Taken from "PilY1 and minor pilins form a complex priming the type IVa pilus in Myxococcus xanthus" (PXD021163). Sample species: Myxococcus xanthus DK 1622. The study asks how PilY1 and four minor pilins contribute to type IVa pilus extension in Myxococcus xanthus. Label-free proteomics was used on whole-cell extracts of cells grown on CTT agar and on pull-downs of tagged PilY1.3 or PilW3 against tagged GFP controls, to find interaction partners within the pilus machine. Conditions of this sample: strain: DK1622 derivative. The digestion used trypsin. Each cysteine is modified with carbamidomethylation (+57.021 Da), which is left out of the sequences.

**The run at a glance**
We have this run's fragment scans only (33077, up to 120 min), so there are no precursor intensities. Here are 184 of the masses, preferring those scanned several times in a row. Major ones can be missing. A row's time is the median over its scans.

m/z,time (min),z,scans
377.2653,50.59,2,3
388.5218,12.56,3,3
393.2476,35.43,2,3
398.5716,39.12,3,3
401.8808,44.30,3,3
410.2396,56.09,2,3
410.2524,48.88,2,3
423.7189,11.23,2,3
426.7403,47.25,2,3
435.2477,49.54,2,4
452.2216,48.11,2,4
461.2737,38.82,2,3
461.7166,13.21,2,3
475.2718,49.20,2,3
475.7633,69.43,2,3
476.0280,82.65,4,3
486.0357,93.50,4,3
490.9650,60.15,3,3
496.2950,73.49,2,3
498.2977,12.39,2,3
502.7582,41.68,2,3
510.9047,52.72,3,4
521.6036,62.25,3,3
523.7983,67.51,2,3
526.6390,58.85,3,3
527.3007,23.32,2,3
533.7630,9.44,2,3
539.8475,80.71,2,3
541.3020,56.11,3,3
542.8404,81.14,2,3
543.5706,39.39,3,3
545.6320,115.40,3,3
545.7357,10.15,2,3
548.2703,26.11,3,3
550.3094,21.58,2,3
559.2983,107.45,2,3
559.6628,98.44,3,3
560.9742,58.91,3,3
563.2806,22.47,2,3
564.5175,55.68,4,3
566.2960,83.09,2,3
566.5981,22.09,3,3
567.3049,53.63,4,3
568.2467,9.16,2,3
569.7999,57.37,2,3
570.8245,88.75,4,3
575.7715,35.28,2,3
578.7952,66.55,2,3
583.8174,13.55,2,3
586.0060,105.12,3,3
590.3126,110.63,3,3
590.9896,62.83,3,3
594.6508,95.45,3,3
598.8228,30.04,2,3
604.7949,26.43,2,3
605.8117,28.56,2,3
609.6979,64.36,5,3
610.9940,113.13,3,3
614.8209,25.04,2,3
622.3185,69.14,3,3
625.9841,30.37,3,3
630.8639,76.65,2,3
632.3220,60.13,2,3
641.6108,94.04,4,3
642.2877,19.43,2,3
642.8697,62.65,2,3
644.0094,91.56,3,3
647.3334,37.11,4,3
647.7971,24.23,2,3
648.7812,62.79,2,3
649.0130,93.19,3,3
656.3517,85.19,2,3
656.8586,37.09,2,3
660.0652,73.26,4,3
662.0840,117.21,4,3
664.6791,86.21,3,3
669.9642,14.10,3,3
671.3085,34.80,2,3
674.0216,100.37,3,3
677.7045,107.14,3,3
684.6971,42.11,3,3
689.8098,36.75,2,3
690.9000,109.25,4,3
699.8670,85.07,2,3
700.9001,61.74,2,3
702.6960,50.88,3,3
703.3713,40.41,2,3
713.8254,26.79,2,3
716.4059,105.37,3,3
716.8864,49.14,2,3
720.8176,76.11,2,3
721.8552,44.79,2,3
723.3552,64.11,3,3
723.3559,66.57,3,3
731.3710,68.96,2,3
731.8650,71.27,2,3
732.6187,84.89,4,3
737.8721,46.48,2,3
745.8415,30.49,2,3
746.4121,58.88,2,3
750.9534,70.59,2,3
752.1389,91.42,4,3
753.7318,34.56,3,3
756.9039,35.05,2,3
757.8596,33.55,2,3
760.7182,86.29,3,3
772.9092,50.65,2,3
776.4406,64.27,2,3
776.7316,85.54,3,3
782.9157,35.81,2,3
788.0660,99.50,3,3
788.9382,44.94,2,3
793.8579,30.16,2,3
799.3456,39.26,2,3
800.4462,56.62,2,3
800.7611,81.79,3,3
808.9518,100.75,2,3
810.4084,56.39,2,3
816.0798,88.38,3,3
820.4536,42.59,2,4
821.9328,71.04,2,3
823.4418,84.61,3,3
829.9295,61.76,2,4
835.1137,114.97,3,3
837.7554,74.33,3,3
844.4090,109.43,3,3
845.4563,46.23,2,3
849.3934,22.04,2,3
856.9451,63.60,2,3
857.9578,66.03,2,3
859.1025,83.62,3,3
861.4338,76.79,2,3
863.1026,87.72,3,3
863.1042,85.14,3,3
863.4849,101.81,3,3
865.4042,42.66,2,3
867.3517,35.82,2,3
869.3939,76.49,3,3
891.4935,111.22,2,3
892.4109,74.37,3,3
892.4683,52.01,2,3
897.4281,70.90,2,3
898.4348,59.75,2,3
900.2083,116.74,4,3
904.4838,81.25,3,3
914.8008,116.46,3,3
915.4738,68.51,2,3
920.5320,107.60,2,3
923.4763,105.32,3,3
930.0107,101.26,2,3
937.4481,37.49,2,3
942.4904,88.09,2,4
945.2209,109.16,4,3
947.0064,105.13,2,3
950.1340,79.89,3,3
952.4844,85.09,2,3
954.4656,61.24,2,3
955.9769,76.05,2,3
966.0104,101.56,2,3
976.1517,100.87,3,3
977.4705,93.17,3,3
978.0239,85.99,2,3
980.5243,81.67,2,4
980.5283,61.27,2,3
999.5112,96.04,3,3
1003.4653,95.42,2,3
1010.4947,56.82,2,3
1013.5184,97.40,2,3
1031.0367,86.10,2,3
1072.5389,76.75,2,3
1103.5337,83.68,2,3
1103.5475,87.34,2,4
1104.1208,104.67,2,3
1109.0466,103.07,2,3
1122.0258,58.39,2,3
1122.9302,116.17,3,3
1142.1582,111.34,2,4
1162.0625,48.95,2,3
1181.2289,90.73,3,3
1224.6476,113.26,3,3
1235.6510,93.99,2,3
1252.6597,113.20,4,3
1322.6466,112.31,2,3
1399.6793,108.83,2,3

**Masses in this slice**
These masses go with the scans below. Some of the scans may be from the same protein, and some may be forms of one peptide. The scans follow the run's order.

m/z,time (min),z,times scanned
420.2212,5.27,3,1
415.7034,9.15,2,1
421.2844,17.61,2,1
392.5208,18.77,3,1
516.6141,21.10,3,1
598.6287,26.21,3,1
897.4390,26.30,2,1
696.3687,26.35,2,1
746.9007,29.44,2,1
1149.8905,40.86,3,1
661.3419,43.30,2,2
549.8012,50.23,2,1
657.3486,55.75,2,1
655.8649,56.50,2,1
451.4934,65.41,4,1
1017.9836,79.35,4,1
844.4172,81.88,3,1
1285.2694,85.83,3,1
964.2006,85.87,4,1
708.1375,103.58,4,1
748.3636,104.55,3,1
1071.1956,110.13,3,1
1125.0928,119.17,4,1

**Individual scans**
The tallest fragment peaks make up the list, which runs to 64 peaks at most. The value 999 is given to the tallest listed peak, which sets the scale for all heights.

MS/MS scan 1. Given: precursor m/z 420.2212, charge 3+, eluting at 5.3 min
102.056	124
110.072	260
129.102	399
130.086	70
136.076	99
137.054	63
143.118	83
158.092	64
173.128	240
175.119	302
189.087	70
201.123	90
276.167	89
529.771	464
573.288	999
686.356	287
Peak annotations: [(175.119, "y1"), (686.356, "y6"), (529.771, "y9^2+"), (201.123, "b2"), (158.092, "y1-NH3"), (173.128, "a2"), (102.056, "imm E")]
Candidates, best first:
* LSSERPASQQR (good)
Source protein: histidine kinase (MXAN_4465, Q1D3Y7)

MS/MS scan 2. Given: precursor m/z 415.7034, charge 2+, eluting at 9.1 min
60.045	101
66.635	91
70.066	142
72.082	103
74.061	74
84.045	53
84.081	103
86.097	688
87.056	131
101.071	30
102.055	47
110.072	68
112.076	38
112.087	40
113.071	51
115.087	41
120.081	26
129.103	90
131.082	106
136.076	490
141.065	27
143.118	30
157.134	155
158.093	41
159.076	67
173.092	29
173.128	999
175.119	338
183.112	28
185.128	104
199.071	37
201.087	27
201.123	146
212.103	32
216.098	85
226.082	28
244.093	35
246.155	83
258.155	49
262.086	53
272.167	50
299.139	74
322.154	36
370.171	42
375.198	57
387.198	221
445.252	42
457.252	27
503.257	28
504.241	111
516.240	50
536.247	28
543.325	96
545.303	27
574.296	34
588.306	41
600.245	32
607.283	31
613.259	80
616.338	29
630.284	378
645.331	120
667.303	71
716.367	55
Peak annotations: [(175.119, "y1"), (387.198, "y3"), (516.240, "y4"), (630.284, "y5"), (201.123, "b2"), (158.093, "y1-NH3"), (370.171, "y3-NH3"), (613.259, "y5-NH3"), (183.112, "b2-H2O"), (60.045, "a1"), (173.128, "a2"), (216.098, "NE-CO internal"), (226.082, "NE-H2O internal"), (244.093, "NE internal"), (70.066, "imm P"), (84.045, "imm E-H2O"), (86.097, "imm L/I"), (87.056, "imm N"), (102.055, "imm E"), (112.087, "imm R-NH3")]
Candidates, best first:
* SLNEPDR (firm)
Source protein: Adventurous gliding motility protein AgmK (agmK, Q1D2V1)

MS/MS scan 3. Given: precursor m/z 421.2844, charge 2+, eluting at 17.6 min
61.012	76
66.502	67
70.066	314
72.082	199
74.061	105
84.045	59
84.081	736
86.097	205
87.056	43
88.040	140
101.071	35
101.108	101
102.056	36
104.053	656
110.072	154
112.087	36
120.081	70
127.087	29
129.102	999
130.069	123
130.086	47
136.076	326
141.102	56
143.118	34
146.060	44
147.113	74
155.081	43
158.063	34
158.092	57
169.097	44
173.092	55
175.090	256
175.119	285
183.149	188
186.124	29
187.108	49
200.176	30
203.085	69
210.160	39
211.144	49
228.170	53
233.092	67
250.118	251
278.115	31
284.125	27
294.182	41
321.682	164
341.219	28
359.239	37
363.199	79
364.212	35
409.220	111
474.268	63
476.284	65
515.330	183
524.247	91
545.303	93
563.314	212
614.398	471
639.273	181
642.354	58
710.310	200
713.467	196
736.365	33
Peak annotations: [(175.119, "y1"), (515.330, "y5"), (614.398, "y6"), (713.467, "y7"), (228.170, "b2"), (158.092, "y1-NH3"), (210.160, "b2-H2O"), (211.144, "b2-NH3"), (101.108, "a1"), (200.176, "a2"), (341.219, "VGAL internal"), (72.082, "imm V"), (84.081, "imm K-NH3"), (86.097, "imm L/I"), (112.087, "imm R-NH3")]
Candidates, best first:
* KVVGALVR (firm)
Source protein: Adventurous gliding motility protein AgmK (agmK, Q1D2V1)
Probable co-eluting peptide: MADDSFR [z=2] - b2 203.085, y3 409.220, y4 524.247, y5 639.273, y6 710.310

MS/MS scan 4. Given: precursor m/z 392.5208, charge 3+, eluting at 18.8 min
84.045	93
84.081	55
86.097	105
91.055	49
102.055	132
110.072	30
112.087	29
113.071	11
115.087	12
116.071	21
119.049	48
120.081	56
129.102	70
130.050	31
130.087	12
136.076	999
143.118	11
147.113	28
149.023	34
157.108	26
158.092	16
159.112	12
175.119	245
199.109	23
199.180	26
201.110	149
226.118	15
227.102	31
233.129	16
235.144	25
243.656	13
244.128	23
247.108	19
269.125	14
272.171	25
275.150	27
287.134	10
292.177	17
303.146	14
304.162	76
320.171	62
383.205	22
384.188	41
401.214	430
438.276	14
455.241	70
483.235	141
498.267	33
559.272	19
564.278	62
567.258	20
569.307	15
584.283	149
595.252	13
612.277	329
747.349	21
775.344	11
Peak annotations: [(175.119, "y1"), (304.162, "y2"), (401.214, "y3"), (201.110, "y3^2+"), (564.278, "y4"), (320.171, "b2"), (483.235, "b3"), (612.277, "b4"), (775.344, "b5"), (157.108, "y1-H2O"), (158.092, "y1-NH3"), (287.134, "y2-NH3"), (383.205, "y3-H2O"), (384.188, "y3-NH3"), (303.146, "b2-NH3"), (595.252, "b4-NH3"), (292.177, "a2"), (455.241, "a3"), (584.283, "a4"), (747.349, "a5"), (199.109, "PE-CO internal"), (227.102, "PE internal"), (84.045, "imm E-H2O"), (102.055, "imm E"), (112.087, "imm R-NH3"), (136.076, "imm Y")]
Candidates, best first:
* RYYEYPER (firm)
Source protein: Cytochrome c oxidase subunit 1 (ctaD, Q1CZF1)

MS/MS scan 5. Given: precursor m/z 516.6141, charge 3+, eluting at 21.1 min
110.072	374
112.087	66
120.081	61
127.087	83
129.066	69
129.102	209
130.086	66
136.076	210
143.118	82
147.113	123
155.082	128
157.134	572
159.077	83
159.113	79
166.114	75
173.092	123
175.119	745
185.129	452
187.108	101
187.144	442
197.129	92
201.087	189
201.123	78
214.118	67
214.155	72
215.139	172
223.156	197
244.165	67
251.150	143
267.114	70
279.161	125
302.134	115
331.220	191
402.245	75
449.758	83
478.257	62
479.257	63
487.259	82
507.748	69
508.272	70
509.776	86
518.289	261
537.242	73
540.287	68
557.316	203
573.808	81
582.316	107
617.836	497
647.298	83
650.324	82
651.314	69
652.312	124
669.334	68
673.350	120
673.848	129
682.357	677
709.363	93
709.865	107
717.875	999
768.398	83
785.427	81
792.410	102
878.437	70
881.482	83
Peak annotations: [(175.119, "y1"), (331.220, "y2"), (166.114, "y2^2+"), (557.316, "y4"), (279.161, "y4^2+"), (785.427, "y6"), (449.758, "y7^2+"), (518.289, "y8^2+"), (582.316, "y9^2+"), (617.836, "y10^2+"), (682.357, "y11^2+"), (717.875, "y12^2+"), (185.129, "b2"), (650.324, "b6"), (540.287, "y4-NH3"), (669.334, "y5-NH3"), (768.398, "y6-NH3"), (881.482, "y7-NH3"), (509.776, "y8-NH3^2+"), (573.808, "y9-NH3^2+"), (673.350, "y11-H2O^2+"), (673.848, "y11-NH3^2+"), (709.363, "y12-NH3^2+"), (487.259, "b9-H2O^2+"), (157.134, "a2"), (173.092, "AE-CO internal"), (201.087, "AE internal"), (223.156, "HL-CO internal"), (251.150, "HL internal"), (110.072, "imm H"), (112.087, "imm R-NH3"), (709.865, "y12-NH3^2+ 13C")]
Candidates, best first:
* IAEAQHLVEPERR (firm)
Source protein: Adventurous gliding motility protein AgmK (agmK, Q1D2V1)

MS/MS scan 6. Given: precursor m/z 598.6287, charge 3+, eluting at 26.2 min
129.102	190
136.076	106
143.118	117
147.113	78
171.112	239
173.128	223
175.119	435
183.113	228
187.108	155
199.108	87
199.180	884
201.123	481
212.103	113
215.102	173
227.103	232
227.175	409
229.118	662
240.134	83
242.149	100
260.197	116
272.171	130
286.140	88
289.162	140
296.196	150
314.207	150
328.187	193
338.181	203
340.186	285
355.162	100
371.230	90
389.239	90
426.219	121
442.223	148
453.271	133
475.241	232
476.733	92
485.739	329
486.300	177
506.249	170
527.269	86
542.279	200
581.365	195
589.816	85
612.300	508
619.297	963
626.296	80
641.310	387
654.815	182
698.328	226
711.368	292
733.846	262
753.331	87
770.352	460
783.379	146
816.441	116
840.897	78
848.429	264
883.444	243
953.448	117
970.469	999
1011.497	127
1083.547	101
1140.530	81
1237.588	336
Peak annotations: [(175.119, "y1"), (338.181, "y2"), (475.241, "y3"), (612.300, "y4"), (711.368, "y5"), (848.429, "y6"), (1011.497, "y7"), (506.249, "y7^2+"), (1140.530, "y8"), (1237.588, "y9"), (619.297, "y9^2+"), (654.815, "y10^2+"), (698.328, "y11^2+"), (733.846, "y12^2+"), (840.897, "y14^2+"), (229.118, "b2"), (328.187, "b3"), (201.123, "a2"), (143.118, "VA-CO internal"), (171.112, "VA internal"), (187.108, "DV-CO internal"), (199.108, "PE-CO internal"), (215.102, "DV internal"), (227.103, "PE internal"), (286.140, "DVA internal"), (626.296, "PEYHV internal"), (136.076, "imm Y")]
Candidates, best first:
* IDVASAPEYHVHHYR (firm)
Source protein: Adventurous gliding motility protein AgmK (agmK, Q1D2V1)

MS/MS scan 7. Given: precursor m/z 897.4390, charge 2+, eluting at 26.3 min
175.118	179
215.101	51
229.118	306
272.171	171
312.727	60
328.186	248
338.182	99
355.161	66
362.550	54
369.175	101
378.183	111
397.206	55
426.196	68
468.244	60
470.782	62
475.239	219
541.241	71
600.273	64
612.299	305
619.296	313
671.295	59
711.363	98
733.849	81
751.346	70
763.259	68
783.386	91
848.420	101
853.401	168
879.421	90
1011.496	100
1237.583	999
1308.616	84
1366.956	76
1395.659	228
Same neutral mass as scan 6, at another charge and at about the same time. Shared peaks include scan 6's y3, y4, y5, y6, y7, y9, y9^2+ and y12^2+.
Peak annotations: [(175.118, "y1"), (338.182, "y2"), (475.239, "y3"), (612.299, "y4"), (711.363, "y5"), (848.420, "y6"), (1011.496, "y7"), (1237.583, "y9"), (619.296, "y9^2+"), (1308.616, "y10"), (1395.659, "y11"), (733.849, "y12^2+"), (229.118, "b2"), (328.186, "b3"), (783.386, "b8"), (468.244, "b5-H2O"), (215.101, "DV internal")]
Candidates, best first:
* IDVASAPEYHVHHYR (firm)
Source protein: Adventurous gliding motility protein AgmK (agmK, Q1D2V1)

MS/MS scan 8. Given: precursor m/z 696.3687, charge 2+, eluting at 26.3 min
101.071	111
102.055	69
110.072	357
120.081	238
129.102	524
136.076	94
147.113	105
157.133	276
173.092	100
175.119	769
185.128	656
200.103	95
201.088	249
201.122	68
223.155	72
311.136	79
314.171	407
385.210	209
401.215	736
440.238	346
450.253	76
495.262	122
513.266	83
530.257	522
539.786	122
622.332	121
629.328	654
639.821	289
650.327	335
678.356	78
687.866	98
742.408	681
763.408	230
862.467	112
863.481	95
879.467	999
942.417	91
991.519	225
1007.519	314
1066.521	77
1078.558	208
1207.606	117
Compared with scan 5, this peptide measures about 156.10 Da lighter. Recurring here: that scan's b2, b6 and y1. Moved by the same mass, divided by the ion's charge: scan 5's y4 to 401.215 (y3 here), y6 to 629.328 (y5 here), y8^2+ to 440.238 (y7^2+ here), y10^2+ to 539.786 (y9^2+ here), y12^2+ to 639.821 (y11^2+ here).
Peak annotations: [(175.119, "y1"), (401.215, "y3"), (530.257, "y4"), (629.328, "y5"), (742.408, "y6"), (879.467, "y7"), (440.238, "y7^2+"), (1007.519, "y8"), (1078.558, "y9"), (539.786, "y9^2+"), (1207.606, "y10"), (639.821, "y11^2+"), (185.128, "b2"), (314.171, "b3"), (385.210, "b4"), (513.266, "b5"), (650.327, "b6"), (763.408, "b7"), (991.519, "b9"), (157.133, "a2"), (622.332, "a6"), (173.092, "AE-CO internal"), (200.103, "AQ internal"), (201.088, "AE internal"), (101.071, "imm Q"), (102.055, "imm E"), (110.072, "imm H")]
Candidates, best first:
* IAEAQHLVEPER (firm)
Source protein: Adventurous gliding motility protein AgmK (agmK, Q1D2V1)

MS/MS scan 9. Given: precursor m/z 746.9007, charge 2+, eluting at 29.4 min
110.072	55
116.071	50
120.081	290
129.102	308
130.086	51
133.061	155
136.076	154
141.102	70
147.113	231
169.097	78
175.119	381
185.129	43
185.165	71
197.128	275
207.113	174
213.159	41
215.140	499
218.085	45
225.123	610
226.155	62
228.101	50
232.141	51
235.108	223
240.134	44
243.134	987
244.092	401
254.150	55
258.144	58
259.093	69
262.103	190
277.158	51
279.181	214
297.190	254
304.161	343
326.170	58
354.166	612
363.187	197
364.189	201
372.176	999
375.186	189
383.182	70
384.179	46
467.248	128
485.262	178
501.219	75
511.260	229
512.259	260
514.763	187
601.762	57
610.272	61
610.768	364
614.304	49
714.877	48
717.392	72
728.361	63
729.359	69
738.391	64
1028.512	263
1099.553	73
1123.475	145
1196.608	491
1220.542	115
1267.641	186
Peak annotations: [(175.119, "y1"), (1028.512, "y9"), (514.763, "y9^2+"), (1099.553, "y10"), (1196.608, "y11"), (1267.641, "y12"), (226.155, "b2"), (297.190, "b3"), (279.181, "b3-H2O"), (738.391, "precursor-NH3^2+")]
Candidates, best first:
* KPAPAPLETNPAMR (good)
Source protein: histidine kinase (MXAN_4465, Q1D3Y7)

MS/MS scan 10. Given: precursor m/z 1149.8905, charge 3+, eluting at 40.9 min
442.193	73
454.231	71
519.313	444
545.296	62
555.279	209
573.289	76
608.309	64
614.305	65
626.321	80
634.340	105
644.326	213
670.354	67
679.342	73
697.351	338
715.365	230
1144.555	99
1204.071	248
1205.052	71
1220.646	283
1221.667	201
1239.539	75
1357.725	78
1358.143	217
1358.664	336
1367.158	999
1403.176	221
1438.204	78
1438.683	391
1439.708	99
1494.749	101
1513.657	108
Peak annotations: [(519.313, "y5"), (634.340, "y6"), (1220.646, "y11"), (1357.725, "y12"), (1494.749, "y13"), (1204.071, "y21^2+"), (1367.158, "y25^2+"), (1438.204, "y27^2+"), (573.289, "b6"), (644.326, "b7"), (715.365, "b8"), (1358.143, "b26^2+"), (670.354, "y12-H2O^2+"), (1358.664, "y25-NH3^2+"), (442.193, "b5-H2O"), (555.279, "b6-H2O"), (626.321, "b7-H2O"), (697.351, "b8-H2O"), (545.296, "a6")]
Candidates, best first:
* TPSSSIAAPGATPAPEEHHDHHPNYLVDGTTIK (good)
Source protein: Cytochrome c oxidase subunit 1 (ctaD, Q1CZF1)

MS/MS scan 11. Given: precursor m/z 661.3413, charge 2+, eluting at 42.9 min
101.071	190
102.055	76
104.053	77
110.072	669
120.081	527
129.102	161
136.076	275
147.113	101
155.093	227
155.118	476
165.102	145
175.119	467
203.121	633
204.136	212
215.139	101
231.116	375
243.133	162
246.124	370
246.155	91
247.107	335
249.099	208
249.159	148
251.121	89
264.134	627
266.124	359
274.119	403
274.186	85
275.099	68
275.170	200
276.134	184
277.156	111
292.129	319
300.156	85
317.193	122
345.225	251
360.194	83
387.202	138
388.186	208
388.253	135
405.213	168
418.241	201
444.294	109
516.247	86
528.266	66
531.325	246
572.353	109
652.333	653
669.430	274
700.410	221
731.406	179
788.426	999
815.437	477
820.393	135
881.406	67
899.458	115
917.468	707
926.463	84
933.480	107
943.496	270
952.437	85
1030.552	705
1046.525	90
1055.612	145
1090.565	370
Peak annotations: [(175.119, "y1"), (246.155, "y2"), (317.193, "y3"), (418.241, "y4"), (531.325, "y5"), (731.406, "y7"), (788.426, "y8"), (917.468, "y9"), (1030.552, "y10"), (292.129, "b2"), (405.213, "b3"), (899.458, "y9-H2O"), (274.119, "b2-H2O"), (275.099, "b2-NH3"), (387.202, "b3-H2O"), (388.186, "b3-NH3"), (516.247, "b4-H2O"), (101.071, "a1"), (264.134, "a2"), (652.333, "precursor-H2O^2+"), (215.139, "LT internal"), (243.133, "LE internal"), (249.159, "YL-CO internal"), (277.156, "YL internal"), (300.156, "LEG internal"), (102.055, "imm E"), (136.076, "imm Y")]
Candidates, best first:
* QYLEGAELTAAR (firm)
Source protein: Adventurous gliding motility protein AgmK (agmK, Q1D2V1)
Probable co-eluting peptide: HQSLADPALLAGK [z=2] - y1 147.113, y2 204.136, b2 266.124, y3 275.170, y4 388.253, y7 669.430, b8 820.393, b9 933.480, y11 1055.612

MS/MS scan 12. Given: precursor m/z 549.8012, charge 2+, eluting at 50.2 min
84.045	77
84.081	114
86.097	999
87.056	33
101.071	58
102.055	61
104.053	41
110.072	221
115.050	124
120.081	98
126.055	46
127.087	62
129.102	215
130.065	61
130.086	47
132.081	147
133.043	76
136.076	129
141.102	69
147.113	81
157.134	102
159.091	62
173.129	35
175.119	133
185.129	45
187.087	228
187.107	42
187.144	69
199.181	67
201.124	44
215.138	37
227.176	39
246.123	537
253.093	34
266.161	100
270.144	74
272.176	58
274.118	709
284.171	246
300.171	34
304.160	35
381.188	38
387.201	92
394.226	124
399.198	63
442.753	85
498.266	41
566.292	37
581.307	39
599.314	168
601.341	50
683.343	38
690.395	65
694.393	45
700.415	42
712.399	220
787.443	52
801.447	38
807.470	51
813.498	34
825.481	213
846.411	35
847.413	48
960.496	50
Peak annotations: [(147.113, "y1"), (284.171, "y2"), (399.198, "y3"), (498.266, "y4"), (599.314, "y5"), (712.399, "y6"), (825.481, "y7"), (274.118, "b2"), (387.201, "b3"), (129.102, "y1-H2O"), (130.086, "y1-NH3"), (266.161, "y2-H2O"), (381.188, "y3-H2O"), (581.307, "y5-H2O"), (694.393, "y6-H2O"), (807.470, "y7-H2O"), (246.123, "a2"), (173.129, "TV-CO internal"), (187.144, "LT-CO internal"), (199.181, "LL-CO internal"), (201.124, "TV internal"), (215.138, "LT internal"), (227.176, "LL internal"), (253.093, "DH internal"), (272.176, "WL-CO internal"), (300.171, "WL internal"), (84.081, "imm K-NH3"), (86.097, "imm L/I"), (110.072, "imm H"), (159.091, "imm W")]
Candidates, best first:
* SWLLTVDHK (firm)
Source protein: Cytochrome c oxidase subunit 1 (ctaD, Q1CZF1)

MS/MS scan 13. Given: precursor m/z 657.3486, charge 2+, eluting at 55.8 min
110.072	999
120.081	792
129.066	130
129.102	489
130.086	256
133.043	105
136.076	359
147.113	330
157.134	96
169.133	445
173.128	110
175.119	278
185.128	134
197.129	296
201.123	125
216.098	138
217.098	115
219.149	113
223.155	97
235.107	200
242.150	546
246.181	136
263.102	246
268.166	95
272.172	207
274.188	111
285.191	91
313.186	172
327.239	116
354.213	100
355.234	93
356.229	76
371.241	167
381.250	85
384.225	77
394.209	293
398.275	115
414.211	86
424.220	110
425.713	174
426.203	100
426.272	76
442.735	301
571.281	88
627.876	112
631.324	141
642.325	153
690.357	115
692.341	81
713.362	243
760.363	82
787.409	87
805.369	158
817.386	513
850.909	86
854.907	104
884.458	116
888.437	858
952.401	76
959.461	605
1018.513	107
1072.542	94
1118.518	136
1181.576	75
Peak annotations: [(175.119, "y1"), (274.188, "y2"), (371.241, "y3"), (631.324, "y5"), (760.363, "y6"), (817.386, "y7"), (959.461, "y9"), (1072.542, "y10"), (129.066, "b2"), (242.150, "b3"), (355.234, "b4"), (426.272, "b5"), (354.213, "y3-NH3"), (327.239, "a4"), (398.275, "a5"), (313.186, "LAAG internal")]
Candidates, best first:
* AGLLAAGEMEPVR (firm)
Source protein: Adventurous gliding motility protein AgmK (agmK, Q1D2V1)

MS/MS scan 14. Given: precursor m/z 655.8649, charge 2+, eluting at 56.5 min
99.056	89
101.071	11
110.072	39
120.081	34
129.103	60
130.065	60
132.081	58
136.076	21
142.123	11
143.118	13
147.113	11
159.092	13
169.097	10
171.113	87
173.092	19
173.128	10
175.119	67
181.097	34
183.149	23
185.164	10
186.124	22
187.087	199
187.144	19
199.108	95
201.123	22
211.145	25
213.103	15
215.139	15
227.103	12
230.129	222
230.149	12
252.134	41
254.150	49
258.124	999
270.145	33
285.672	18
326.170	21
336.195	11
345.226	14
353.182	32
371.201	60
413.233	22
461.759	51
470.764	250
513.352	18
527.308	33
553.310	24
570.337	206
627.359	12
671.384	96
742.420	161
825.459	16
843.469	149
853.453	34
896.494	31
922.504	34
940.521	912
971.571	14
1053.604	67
Peak annotations: [(175.119, "y1"), (345.226, "y3"), (570.337, "y5"), (671.384, "y6"), (336.195, "y6^2+"), (742.420, "y7"), (843.469, "y8"), (940.521, "y9"), (470.764, "y9^2+"), (1053.604, "y10"), (527.308, "y10^2+"), (258.124, "b2"), (553.310, "y5-NH3"), (825.459, "y8-H2O"), (413.233, "y8-H2O^2+"), (922.504, "y9-H2O"), (461.759, "y9-H2O^2+"), (230.129, "a2"), (143.118, "AV-CO internal"), (171.113, "AV internal"), (173.092, "TA internal"), (181.097, "PT-H2O internal"), (183.149, "LP-CO internal"), (199.108, "PT internal"), (211.145, "LP internal"), (252.134, "PTA-H2O internal"), (270.145, "PTA internal"), (101.071, "imm Q"), (159.092, "imm W")]
Candidates, best first:
* AWLPTATPQAVR (firm)
Source protein: Adventurous gliding motility protein AgmK (agmK, Q1D2V1)

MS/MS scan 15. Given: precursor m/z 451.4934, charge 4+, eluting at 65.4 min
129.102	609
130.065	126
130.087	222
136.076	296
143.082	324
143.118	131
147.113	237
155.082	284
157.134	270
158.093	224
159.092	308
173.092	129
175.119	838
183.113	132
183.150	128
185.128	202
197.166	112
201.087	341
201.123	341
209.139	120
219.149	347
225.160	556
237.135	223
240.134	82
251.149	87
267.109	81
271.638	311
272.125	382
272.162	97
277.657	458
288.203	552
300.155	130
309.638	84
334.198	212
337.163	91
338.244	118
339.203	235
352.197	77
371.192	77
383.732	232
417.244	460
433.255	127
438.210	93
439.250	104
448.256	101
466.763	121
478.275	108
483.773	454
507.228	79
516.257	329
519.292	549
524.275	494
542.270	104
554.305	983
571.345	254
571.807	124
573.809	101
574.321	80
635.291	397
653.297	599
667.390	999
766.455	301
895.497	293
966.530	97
Peak annotations: [(175.119, "y1"), (288.203, "y2"), (417.244, "y3"), (554.305, "y4"), (277.657, "y4^2+"), (667.390, "y5"), (334.198, "y5^2+"), (766.455, "y6"), (383.732, "y6^2+"), (895.497, "y7"), (448.256, "y7^2+"), (966.530, "y8"), (483.773, "y8^2+"), (519.292, "y9^2+"), (337.163, "b4"), (438.210, "b5"), (653.297, "b7"), (158.093, "y1-NH3"), (439.250, "y7-H2O^2+"), (507.228, "b6-H2O"), (635.291, "b7-H2O"), (143.082, "AA internal"), (157.134, "LA-CO internal"), (173.092, "AE-CO internal"), (185.128, "LA internal"), (201.087, "AE internal"), (251.149, "LH internal"), (267.109, "HE internal"), (272.125, "AAE internal"), (300.155, "AEV internal"), (371.192, "AAEV internal")]
Candidates, best first:
* AGAHTSQLAAEVLHELR (firm)
Source protein: histidine kinase (MXAN_4465, Q1D3Y7)

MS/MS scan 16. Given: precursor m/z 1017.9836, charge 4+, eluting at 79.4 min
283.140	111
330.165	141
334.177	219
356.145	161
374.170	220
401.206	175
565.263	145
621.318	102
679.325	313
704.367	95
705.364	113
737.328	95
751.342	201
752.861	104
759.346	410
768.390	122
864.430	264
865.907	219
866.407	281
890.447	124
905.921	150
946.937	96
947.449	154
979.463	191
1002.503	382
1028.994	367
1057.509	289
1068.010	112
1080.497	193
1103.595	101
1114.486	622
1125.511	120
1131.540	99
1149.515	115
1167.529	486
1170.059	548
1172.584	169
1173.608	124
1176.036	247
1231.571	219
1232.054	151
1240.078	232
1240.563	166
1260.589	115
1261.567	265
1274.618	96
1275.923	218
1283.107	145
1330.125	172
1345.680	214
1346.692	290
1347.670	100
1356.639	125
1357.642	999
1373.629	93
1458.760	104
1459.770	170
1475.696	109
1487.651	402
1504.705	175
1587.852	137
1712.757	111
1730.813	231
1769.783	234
Peak annotations: [(621.318, "y5"), (768.390, "y6"), (1002.503, "y8"), (1131.540, "y9"), (1260.589, "y10"), (1357.642, "y11"), (679.325, "y11^2+"), (1504.705, "y12"), (752.861, "y12^2+"), (1730.813, "y14"), (865.907, "y14^2+"), (565.263, "b5"), (751.342, "b6"), (864.430, "b7"), (1080.497, "b9"), (1167.529, "b10"), (905.921, "b16^2+"), (979.463, "b17^2+"), (1028.994, "b18^2+"), (1057.509, "b19^2+"), (1170.059, "b21^2+"), (1283.107, "b23^2+"), (1356.639, "b24^2+"), (1275.923, "b33^3+"), (1149.515, "b10-H2O"), (283.140, "GPQ internal"), (330.165, "LSE internal"), (356.145, "PEE internal"), (374.170, "PEF internal"), (737.328, "PEEPHF internal"), (759.346, "PHFYVD internal"), (866.407, "y14^2+ 13C")]
Candidates, best first:
* SKGYEWLSESPPPTHNFVGPQPEFPEEPHFYVDPK (firm)
Source protein: Cytochrome c oxidase subunit 1 (ctaD, Q1CZF1)

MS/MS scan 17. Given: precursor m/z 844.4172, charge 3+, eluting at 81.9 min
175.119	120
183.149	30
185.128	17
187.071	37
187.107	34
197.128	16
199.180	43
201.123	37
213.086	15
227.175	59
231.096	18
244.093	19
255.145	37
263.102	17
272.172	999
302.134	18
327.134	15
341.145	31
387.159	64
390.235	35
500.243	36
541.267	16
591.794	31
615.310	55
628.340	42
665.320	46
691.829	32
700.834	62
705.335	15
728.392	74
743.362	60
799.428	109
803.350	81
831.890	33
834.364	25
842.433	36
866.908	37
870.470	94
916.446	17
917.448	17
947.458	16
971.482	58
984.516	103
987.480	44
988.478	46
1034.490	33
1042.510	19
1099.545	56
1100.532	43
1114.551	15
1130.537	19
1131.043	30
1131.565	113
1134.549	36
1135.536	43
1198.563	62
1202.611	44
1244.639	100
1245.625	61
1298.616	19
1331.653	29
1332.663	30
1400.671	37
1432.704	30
Peak annotations: [(175.119, "y1"), (272.172, "y2"), (615.310, "y5"), (728.392, "y6"), (799.428, "y7"), (870.470, "y8"), (984.516, "y9"), (1131.565, "y10"), (1202.611, "y11"), (1331.653, "y12"), (1432.704, "y13"), (387.159, "b3"), (500.243, "b4"), (628.340, "b5"), (743.362, "b6"), (842.433, "b7"), (971.482, "b8"), (1099.545, "b10"), (665.320, "b12^2+"), (1400.671, "b13"), (700.834, "b13^2+"), (866.908, "b16^2+"), (1130.537, "b21^2+"), (255.145, "y2-NH3"), (1114.551, "y10-NH3"), (541.267, "b10-H2O^2+"), (591.794, "b11-H2O^2+"), (691.829, "b13-H2O^2+"), (185.128, "AL internal"), (187.071, "EG internal"), (213.086, "DP internal"), (231.096, "TE internal"), (302.134, "ATE internal"), (1131.043, "b21^2+ 13C"), (1332.663, "y12 13C")]
Candidates, best first:
* RDDLKDVEGATEAFNAALDLDPR (firm)
Source protein: Adventurous gliding motility protein AgmK (agmK, Q1D2V1)

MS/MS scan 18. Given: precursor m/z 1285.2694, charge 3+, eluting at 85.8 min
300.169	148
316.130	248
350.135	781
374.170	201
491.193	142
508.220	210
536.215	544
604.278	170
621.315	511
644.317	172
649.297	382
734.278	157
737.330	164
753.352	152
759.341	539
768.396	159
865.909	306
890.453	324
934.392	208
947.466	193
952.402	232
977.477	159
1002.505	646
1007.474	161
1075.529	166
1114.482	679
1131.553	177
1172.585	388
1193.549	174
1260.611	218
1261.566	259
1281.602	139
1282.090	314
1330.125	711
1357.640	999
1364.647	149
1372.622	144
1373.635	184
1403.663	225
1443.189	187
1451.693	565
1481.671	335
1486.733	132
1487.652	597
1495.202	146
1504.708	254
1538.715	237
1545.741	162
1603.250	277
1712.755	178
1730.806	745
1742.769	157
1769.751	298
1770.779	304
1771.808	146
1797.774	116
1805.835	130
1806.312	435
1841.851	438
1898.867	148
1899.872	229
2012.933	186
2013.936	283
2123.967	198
Compared with scan 16, the neutral mass is about 215.12 Da lighter. Recurring here: that scan's y5, y6, y8, y9, y11, y12, y14 and y14^2+. Shifted by that mass: scan 16's b5 to 350.135 (b3 here), b6 to 536.215 (b4 here), b7 to 649.297 (b5 here), b10 to 952.402 (b8 here).
Peak annotations: [(621.315, "y5"), (768.396, "y6"), (1002.505, "y8"), (1131.553, "y9"), (1357.640, "y11"), (1504.708, "y12"), (1730.806, "y14"), (865.909, "y14^2+"), (2012.933, "y17"), (1451.693, "y25^2+"), (1495.202, "y26^2+"), (1603.250, "y28^2+"), (350.135, "b3"), (536.215, "b4"), (649.297, "b5"), (952.402, "b8"), (1481.671, "b13"), (1742.769, "b15"), (1841.851, "b16"), (1898.867, "b17"), (2123.967, "b19"), (1805.835, "b31^2+"), (1443.189, "y25-NH3^2+"), (934.392, "b8-H2O"), (508.220, "a4"), (300.169, "WL internal"), (316.130, "EW internal"), (374.170, "PEF internal"), (644.317, "PHFYV internal"), (737.330, "PEEPHF internal"), (759.341, "PHFYVD internal"), (1899.872, "b17 13C"), (2013.936, "y17 13C")]
Candidates, best first:
* GYEWLSESPPPTHNFVGPQPEFPEEPHFYVDPK (firm)
Source protein: Cytochrome c oxidase subunit 1 (ctaD, Q1CZF1)

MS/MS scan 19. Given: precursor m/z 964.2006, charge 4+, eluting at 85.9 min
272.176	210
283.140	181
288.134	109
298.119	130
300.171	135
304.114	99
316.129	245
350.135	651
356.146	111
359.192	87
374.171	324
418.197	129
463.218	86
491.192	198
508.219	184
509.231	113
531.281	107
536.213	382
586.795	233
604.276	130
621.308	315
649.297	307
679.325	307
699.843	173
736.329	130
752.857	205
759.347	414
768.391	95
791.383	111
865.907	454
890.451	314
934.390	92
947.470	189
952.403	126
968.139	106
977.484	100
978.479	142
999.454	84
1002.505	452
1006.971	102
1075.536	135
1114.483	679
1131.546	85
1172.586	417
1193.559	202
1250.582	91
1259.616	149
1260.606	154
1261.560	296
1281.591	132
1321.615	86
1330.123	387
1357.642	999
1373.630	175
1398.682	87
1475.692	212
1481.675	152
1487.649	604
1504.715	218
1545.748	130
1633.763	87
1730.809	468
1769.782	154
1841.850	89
Same neutral mass as scan 18, at another charge and at about the same time. Recurring here: scan 18's b16, y6, y8, y9, y11, y12, y14 and y14^2+.
Peak annotations: [(359.192, "y3"), (768.391, "y6"), (1002.505, "y8"), (1131.546, "y9"), (1357.642, "y11"), (679.325, "y11^2+"), (1504.715, "y12"), (752.857, "y12^2+"), (1633.763, "y13"), (1730.809, "y14"), (865.907, "y14^2+"), (1006.971, "y17^2+"), (968.139, "y25^3+"), (350.135, "b3"), (536.213, "b4"), (649.297, "b5"), (736.329, "b6"), (952.403, "b8"), (1481.675, "b13"), (1841.850, "b16"), (934.390, "b8-H2O"), (508.219, "a4"), (272.176, "WL-CO internal"), (283.140, "GPQ internal"), (288.134, "EW-CO internal"), (298.119, "EW-H2O internal"), (300.171, "WL internal"), (304.114, "SES internal"), (316.129, "EW internal"), (356.146, "PEE internal"), (374.171, "PEF internal"), (759.347, "PHFYVD internal")]
Candidates, best first:
* GYEWLSESPPPTHNFVGPQPEFPEEPHFYVDPK (firm)
Source protein: Cytochrome c oxidase subunit 1 (ctaD, Q1CZF1)

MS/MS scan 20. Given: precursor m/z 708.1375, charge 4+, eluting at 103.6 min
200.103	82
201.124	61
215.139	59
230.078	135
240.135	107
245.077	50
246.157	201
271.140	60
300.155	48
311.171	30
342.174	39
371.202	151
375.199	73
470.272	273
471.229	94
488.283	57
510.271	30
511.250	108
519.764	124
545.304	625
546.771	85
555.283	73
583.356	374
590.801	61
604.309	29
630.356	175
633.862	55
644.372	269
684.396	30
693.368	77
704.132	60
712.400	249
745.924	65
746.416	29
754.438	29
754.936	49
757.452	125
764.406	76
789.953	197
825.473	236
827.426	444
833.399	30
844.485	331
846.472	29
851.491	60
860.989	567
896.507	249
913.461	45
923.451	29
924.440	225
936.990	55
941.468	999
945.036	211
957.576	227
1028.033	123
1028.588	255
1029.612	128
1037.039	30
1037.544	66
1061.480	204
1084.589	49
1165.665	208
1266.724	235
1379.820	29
Peak annotations: [(246.157, "y2"), (375.199, "y3"), (488.283, "y4"), (545.304, "y5"), (644.372, "y6"), (757.452, "y7"), (844.485, "y8"), (957.576, "y9"), (1165.665, "y11"), (1266.724, "y12"), (633.862, "y12^2+"), (754.438, "y14^2+"), (789.953, "y15^2+"), (825.473, "y16^2+"), (860.989, "y17^2+"), (896.507, "y18^2+"), (945.036, "y19^2+"), (630.356, "y19^3+"), (371.202, "b3"), (470.272, "b4"), (583.356, "b5"), (712.400, "b6"), (827.426, "b7"), (941.468, "b8"), (519.764, "b9^2+"), (555.283, "b10^2+"), (590.801, "b11^2+"), (936.990, "b18^2+"), (1037.039, "b20^2+"), (745.924, "y14-NH3^2+"), (923.451, "b8-H2O"), (924.440, "b8-NH3"), (511.250, "b9-NH3^2+"), (546.771, "b10-NH3^2+"), (1028.033, "b20-H2O^2+"), (200.103, "AQ internal"), (201.124, "LS internal"), (215.139, "IT internal"), (230.078, "DN internal"), (240.135, "PAA internal"), (245.077, "ED internal"), (271.140, "AAQ internal"), (300.155, "GLE internal"), (311.171, "PAAA internal"), (510.271, "PAAAAQ internal"), (754.936, "y14^2+ 13C"), (1037.544, "b20^2+ 13C")]
Candidates, best first:
* RVDVLEDNPAAAAQITHALSLVGLEAR (firm)
Source protein: histidine kinase (MXAN_4465, Q1D3Y7)

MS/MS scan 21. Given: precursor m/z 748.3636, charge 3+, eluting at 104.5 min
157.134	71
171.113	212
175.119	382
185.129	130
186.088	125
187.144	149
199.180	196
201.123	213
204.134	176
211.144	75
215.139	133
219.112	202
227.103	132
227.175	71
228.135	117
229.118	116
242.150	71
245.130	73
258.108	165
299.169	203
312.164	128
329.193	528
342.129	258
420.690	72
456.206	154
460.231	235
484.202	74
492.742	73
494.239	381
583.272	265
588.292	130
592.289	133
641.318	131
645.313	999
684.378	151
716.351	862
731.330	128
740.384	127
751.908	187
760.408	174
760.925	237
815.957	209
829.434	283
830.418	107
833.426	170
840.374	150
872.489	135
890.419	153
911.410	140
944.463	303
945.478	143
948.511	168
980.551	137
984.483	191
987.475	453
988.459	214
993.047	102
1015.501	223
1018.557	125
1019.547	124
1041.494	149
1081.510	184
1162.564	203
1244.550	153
Peak annotations: [(175.119, "y1"), (329.193, "y3"), (460.231, "y4"), (588.292, "y5"), (645.313, "y6"), (716.351, "y7"), (829.434, "y8"), (944.463, "y9"), (1015.501, "y10"), (1162.564, "y11"), (988.459, "y19^2+"), (171.113, "b2"), (583.272, "b6"), (1081.510, "b11"), (312.164, "y3-NH3"), (157.134, "LA-CO internal"), (185.129, "LA internal"), (186.088, "GQ internal"), (201.123, "DL-CO internal"), (211.144, "LP internal"), (219.112, "AF internal"), (227.103, "PE internal"), (228.135, "VQ internal"), (229.118, "DL internal"), (242.150, "AAV internal"), (258.108, "QE internal"), (299.169, "AVQ internal"), (342.129, "PED internal"), (484.202, "PEDAA internal")]
Candidates, best first:
* GLPEDAAVQEAFADLAGQMPGR (firm)
Source protein: Adventurous gliding motility protein AgmK (agmK, Q1D2V1)

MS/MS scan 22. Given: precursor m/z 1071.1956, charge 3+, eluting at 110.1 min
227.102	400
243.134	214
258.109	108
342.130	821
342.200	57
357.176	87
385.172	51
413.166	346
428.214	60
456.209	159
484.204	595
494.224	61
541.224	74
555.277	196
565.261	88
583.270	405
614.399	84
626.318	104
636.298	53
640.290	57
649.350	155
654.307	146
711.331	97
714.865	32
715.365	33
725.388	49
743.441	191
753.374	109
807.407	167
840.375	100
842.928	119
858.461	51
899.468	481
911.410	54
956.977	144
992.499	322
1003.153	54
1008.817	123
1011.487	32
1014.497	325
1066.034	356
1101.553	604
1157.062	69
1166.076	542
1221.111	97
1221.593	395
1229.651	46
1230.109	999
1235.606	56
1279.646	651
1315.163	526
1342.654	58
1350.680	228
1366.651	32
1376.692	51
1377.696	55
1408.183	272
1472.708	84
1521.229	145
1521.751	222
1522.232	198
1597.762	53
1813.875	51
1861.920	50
Peak annotations: [(614.399, "y6"), (743.441, "y7"), (858.461, "y8"), (649.350, "y12^2+"), (714.865, "y13^2+"), (807.407, "y15^2+"), (842.928, "y16^2+"), (899.468, "y17^2+"), (956.977, "y18^2+"), (992.499, "y19^2+"), (1066.034, "y20^2+"), (1101.553, "y21^2+"), (1166.076, "y22^2+"), (1230.109, "y23^2+"), (1279.646, "y24^2+"), (1315.163, "y25^2+"), (1350.680, "y26^2+"), (1408.183, "y27^2+"), (1472.708, "y28^2+"), (1521.229, "y29^2+"), (1014.497, "y29^3+"), (583.270, "b6"), (654.307, "b7"), (753.374, "b8"), (1157.062, "y22-H2O^2+"), (1221.111, "y23-H2O^2+"), (1221.593, "y23-NH3^2+"), (494.224, "b5-H2O"), (565.261, "b6-H2O"), (636.298, "b7-H2O"), (555.277, "a6"), (626.318, "a7"), (725.388, "a8"), (227.102, "PE internal"), (258.109, "QE internal"), (342.130, "PED internal"), (357.176, "VQE internal"), (413.166, "PEDA internal"), (428.214, "AVQE internal"), (484.204, "PEDAA internal"), (715.365, "y13^2+ 13C")]
Candidates, best first:
* GLPEDAAVQEAFADLAGQMPGREDEAIAALR (firm)
Source protein: Adventurous gliding motility protein AgmK (agmK, Q1D2V1)

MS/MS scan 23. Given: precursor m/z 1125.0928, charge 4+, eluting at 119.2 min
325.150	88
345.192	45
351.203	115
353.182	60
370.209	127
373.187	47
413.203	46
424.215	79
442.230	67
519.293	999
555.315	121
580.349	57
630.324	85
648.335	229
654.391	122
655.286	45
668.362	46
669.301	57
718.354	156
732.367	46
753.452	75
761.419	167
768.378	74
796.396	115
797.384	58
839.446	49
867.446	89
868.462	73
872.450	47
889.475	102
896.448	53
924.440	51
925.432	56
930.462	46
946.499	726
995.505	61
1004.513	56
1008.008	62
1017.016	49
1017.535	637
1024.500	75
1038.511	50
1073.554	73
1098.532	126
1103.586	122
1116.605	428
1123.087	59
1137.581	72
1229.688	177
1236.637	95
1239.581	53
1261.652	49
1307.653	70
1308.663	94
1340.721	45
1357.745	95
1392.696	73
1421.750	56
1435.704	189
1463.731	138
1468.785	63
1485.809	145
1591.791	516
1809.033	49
Peak annotations: [(351.203, "y3"), (519.293, "y5"), (648.335, "y6"), (761.419, "y7"), (889.475, "y8"), (946.499, "y9"), (1017.535, "y10"), (1116.605, "y11"), (1229.688, "y12"), (1357.745, "y13"), (1485.809, "y14"), (1809.033, "y17"), (668.362, "b7"), (1004.513, "b10"), (1103.586, "b11"), (1261.652, "b13"), (1392.696, "b14"), (1463.731, "b15"), (732.367, "b15^2+"), (1591.791, "b16"), (796.396, "b16^2+"), (1017.016, "b21^2+"), (1073.554, "b22^2+"), (1123.087, "b23^2+"), (630.324, "y6-H2O"), (872.450, "y8-NH3"), (1340.721, "y13-NH3"), (1468.785, "y14-NH3"), (1008.008, "b21-H2O^2+"), (370.209, "IQQ internal"), (373.187, "PAGF internal"), (413.203, "PVSE internal"), (442.230, "PGSTV internal"), (555.315, "PGSTVL internal"), (580.349, "PLIQQ internal")]
Candidates, best first:
* GVPVSEVAQHVGTMAQPGSTVLVVDDDPLIQQLVAGQLEPAGFK (good)

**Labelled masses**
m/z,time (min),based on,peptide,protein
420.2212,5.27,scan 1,LSSERPASQQR,histidine kinase (Q1D3Y7)
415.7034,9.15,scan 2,SLNEPDR,agmK
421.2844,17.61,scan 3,KVVGALVR,agmK
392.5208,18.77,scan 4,RYYEYPER,ctaD
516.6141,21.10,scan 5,IAEAQHLVEPERR,agmK
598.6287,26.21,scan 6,IDVASAPEYHVHHYR,agmK
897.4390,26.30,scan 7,IDVASAPEYHVHHYR,agmK
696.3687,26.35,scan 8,IAEAQHLVEPER,agmK
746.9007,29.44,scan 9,KPAPAPLETNPAMR,histidine kinase (Q1D3Y7)
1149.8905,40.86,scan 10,TPSSSIAAPGATPAPEEHHDHHPNYLVDGTTIK,ctaD
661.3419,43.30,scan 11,QYLEGAELTAAR,agmK
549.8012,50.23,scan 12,SWLLTVDHK,ctaD
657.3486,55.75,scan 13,AGLLAAGEMEPVR,agmK
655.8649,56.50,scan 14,AWLPTATPQAVR,agmK
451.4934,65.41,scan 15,AGAHTSQLAAEVLHELR,histidine kinase (Q1D3Y7)
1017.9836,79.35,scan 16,SKGYEWLSESPPPTHNFVGPQPEFPEEPHFYVDPK,ctaD
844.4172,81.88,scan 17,RDDLKDVEGATEAFNAALDLDPR,agmK
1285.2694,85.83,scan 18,GYEWLSESPPPTHNFVGPQPEFPEEPHFYVDPK,ctaD
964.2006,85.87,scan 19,GYEWLSESPPPTHNFVGPQPEFPEEPHFYVDPK,ctaD
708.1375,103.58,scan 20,RVDVLEDNPAAAAQITHALSLVGLEAR,histidine kinase (Q1D3Y7)
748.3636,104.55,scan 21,GLPEDAAVQEAFADLAGQMPGR,agmK
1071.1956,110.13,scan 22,GLPEDAAVQEAFADLAGQMPGREDEAIAALR,agmK
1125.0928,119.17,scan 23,GVPVSEVAQHVGTMAQPGSTVLVVDDDPLIQQLVAGQLEPAGFK,-

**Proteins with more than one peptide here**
- Scans 1, 9, 15 and 20: 4 peptides of histidine kinase (MXAN_4465, Q1D3Y7). These scans cover residues 44-60, 103-113 and 387-427 of its 517 residues.
- Scans 2, 3, 5, 6, 7, 8, 11, 13, 14, 17, 21 and 22: 11 peptides of Adventurous gliding motility protein AgmK (agmK, Q1D2V1). These scans cover residues 3341-3363, 3436-3466, 3477-3484, 3584-3598, 3706-3718, 3723-3729 and 3738-3774 of its 3822 residues.
- Scans 4, 10, 12, 16, 18 and 19: 5 peptides of Cytochrome c oxidase subunit 1 (ctaD, Q1CZF1). These scans cover residues 2-43, 464-471 and 514-548 of its 556 residues.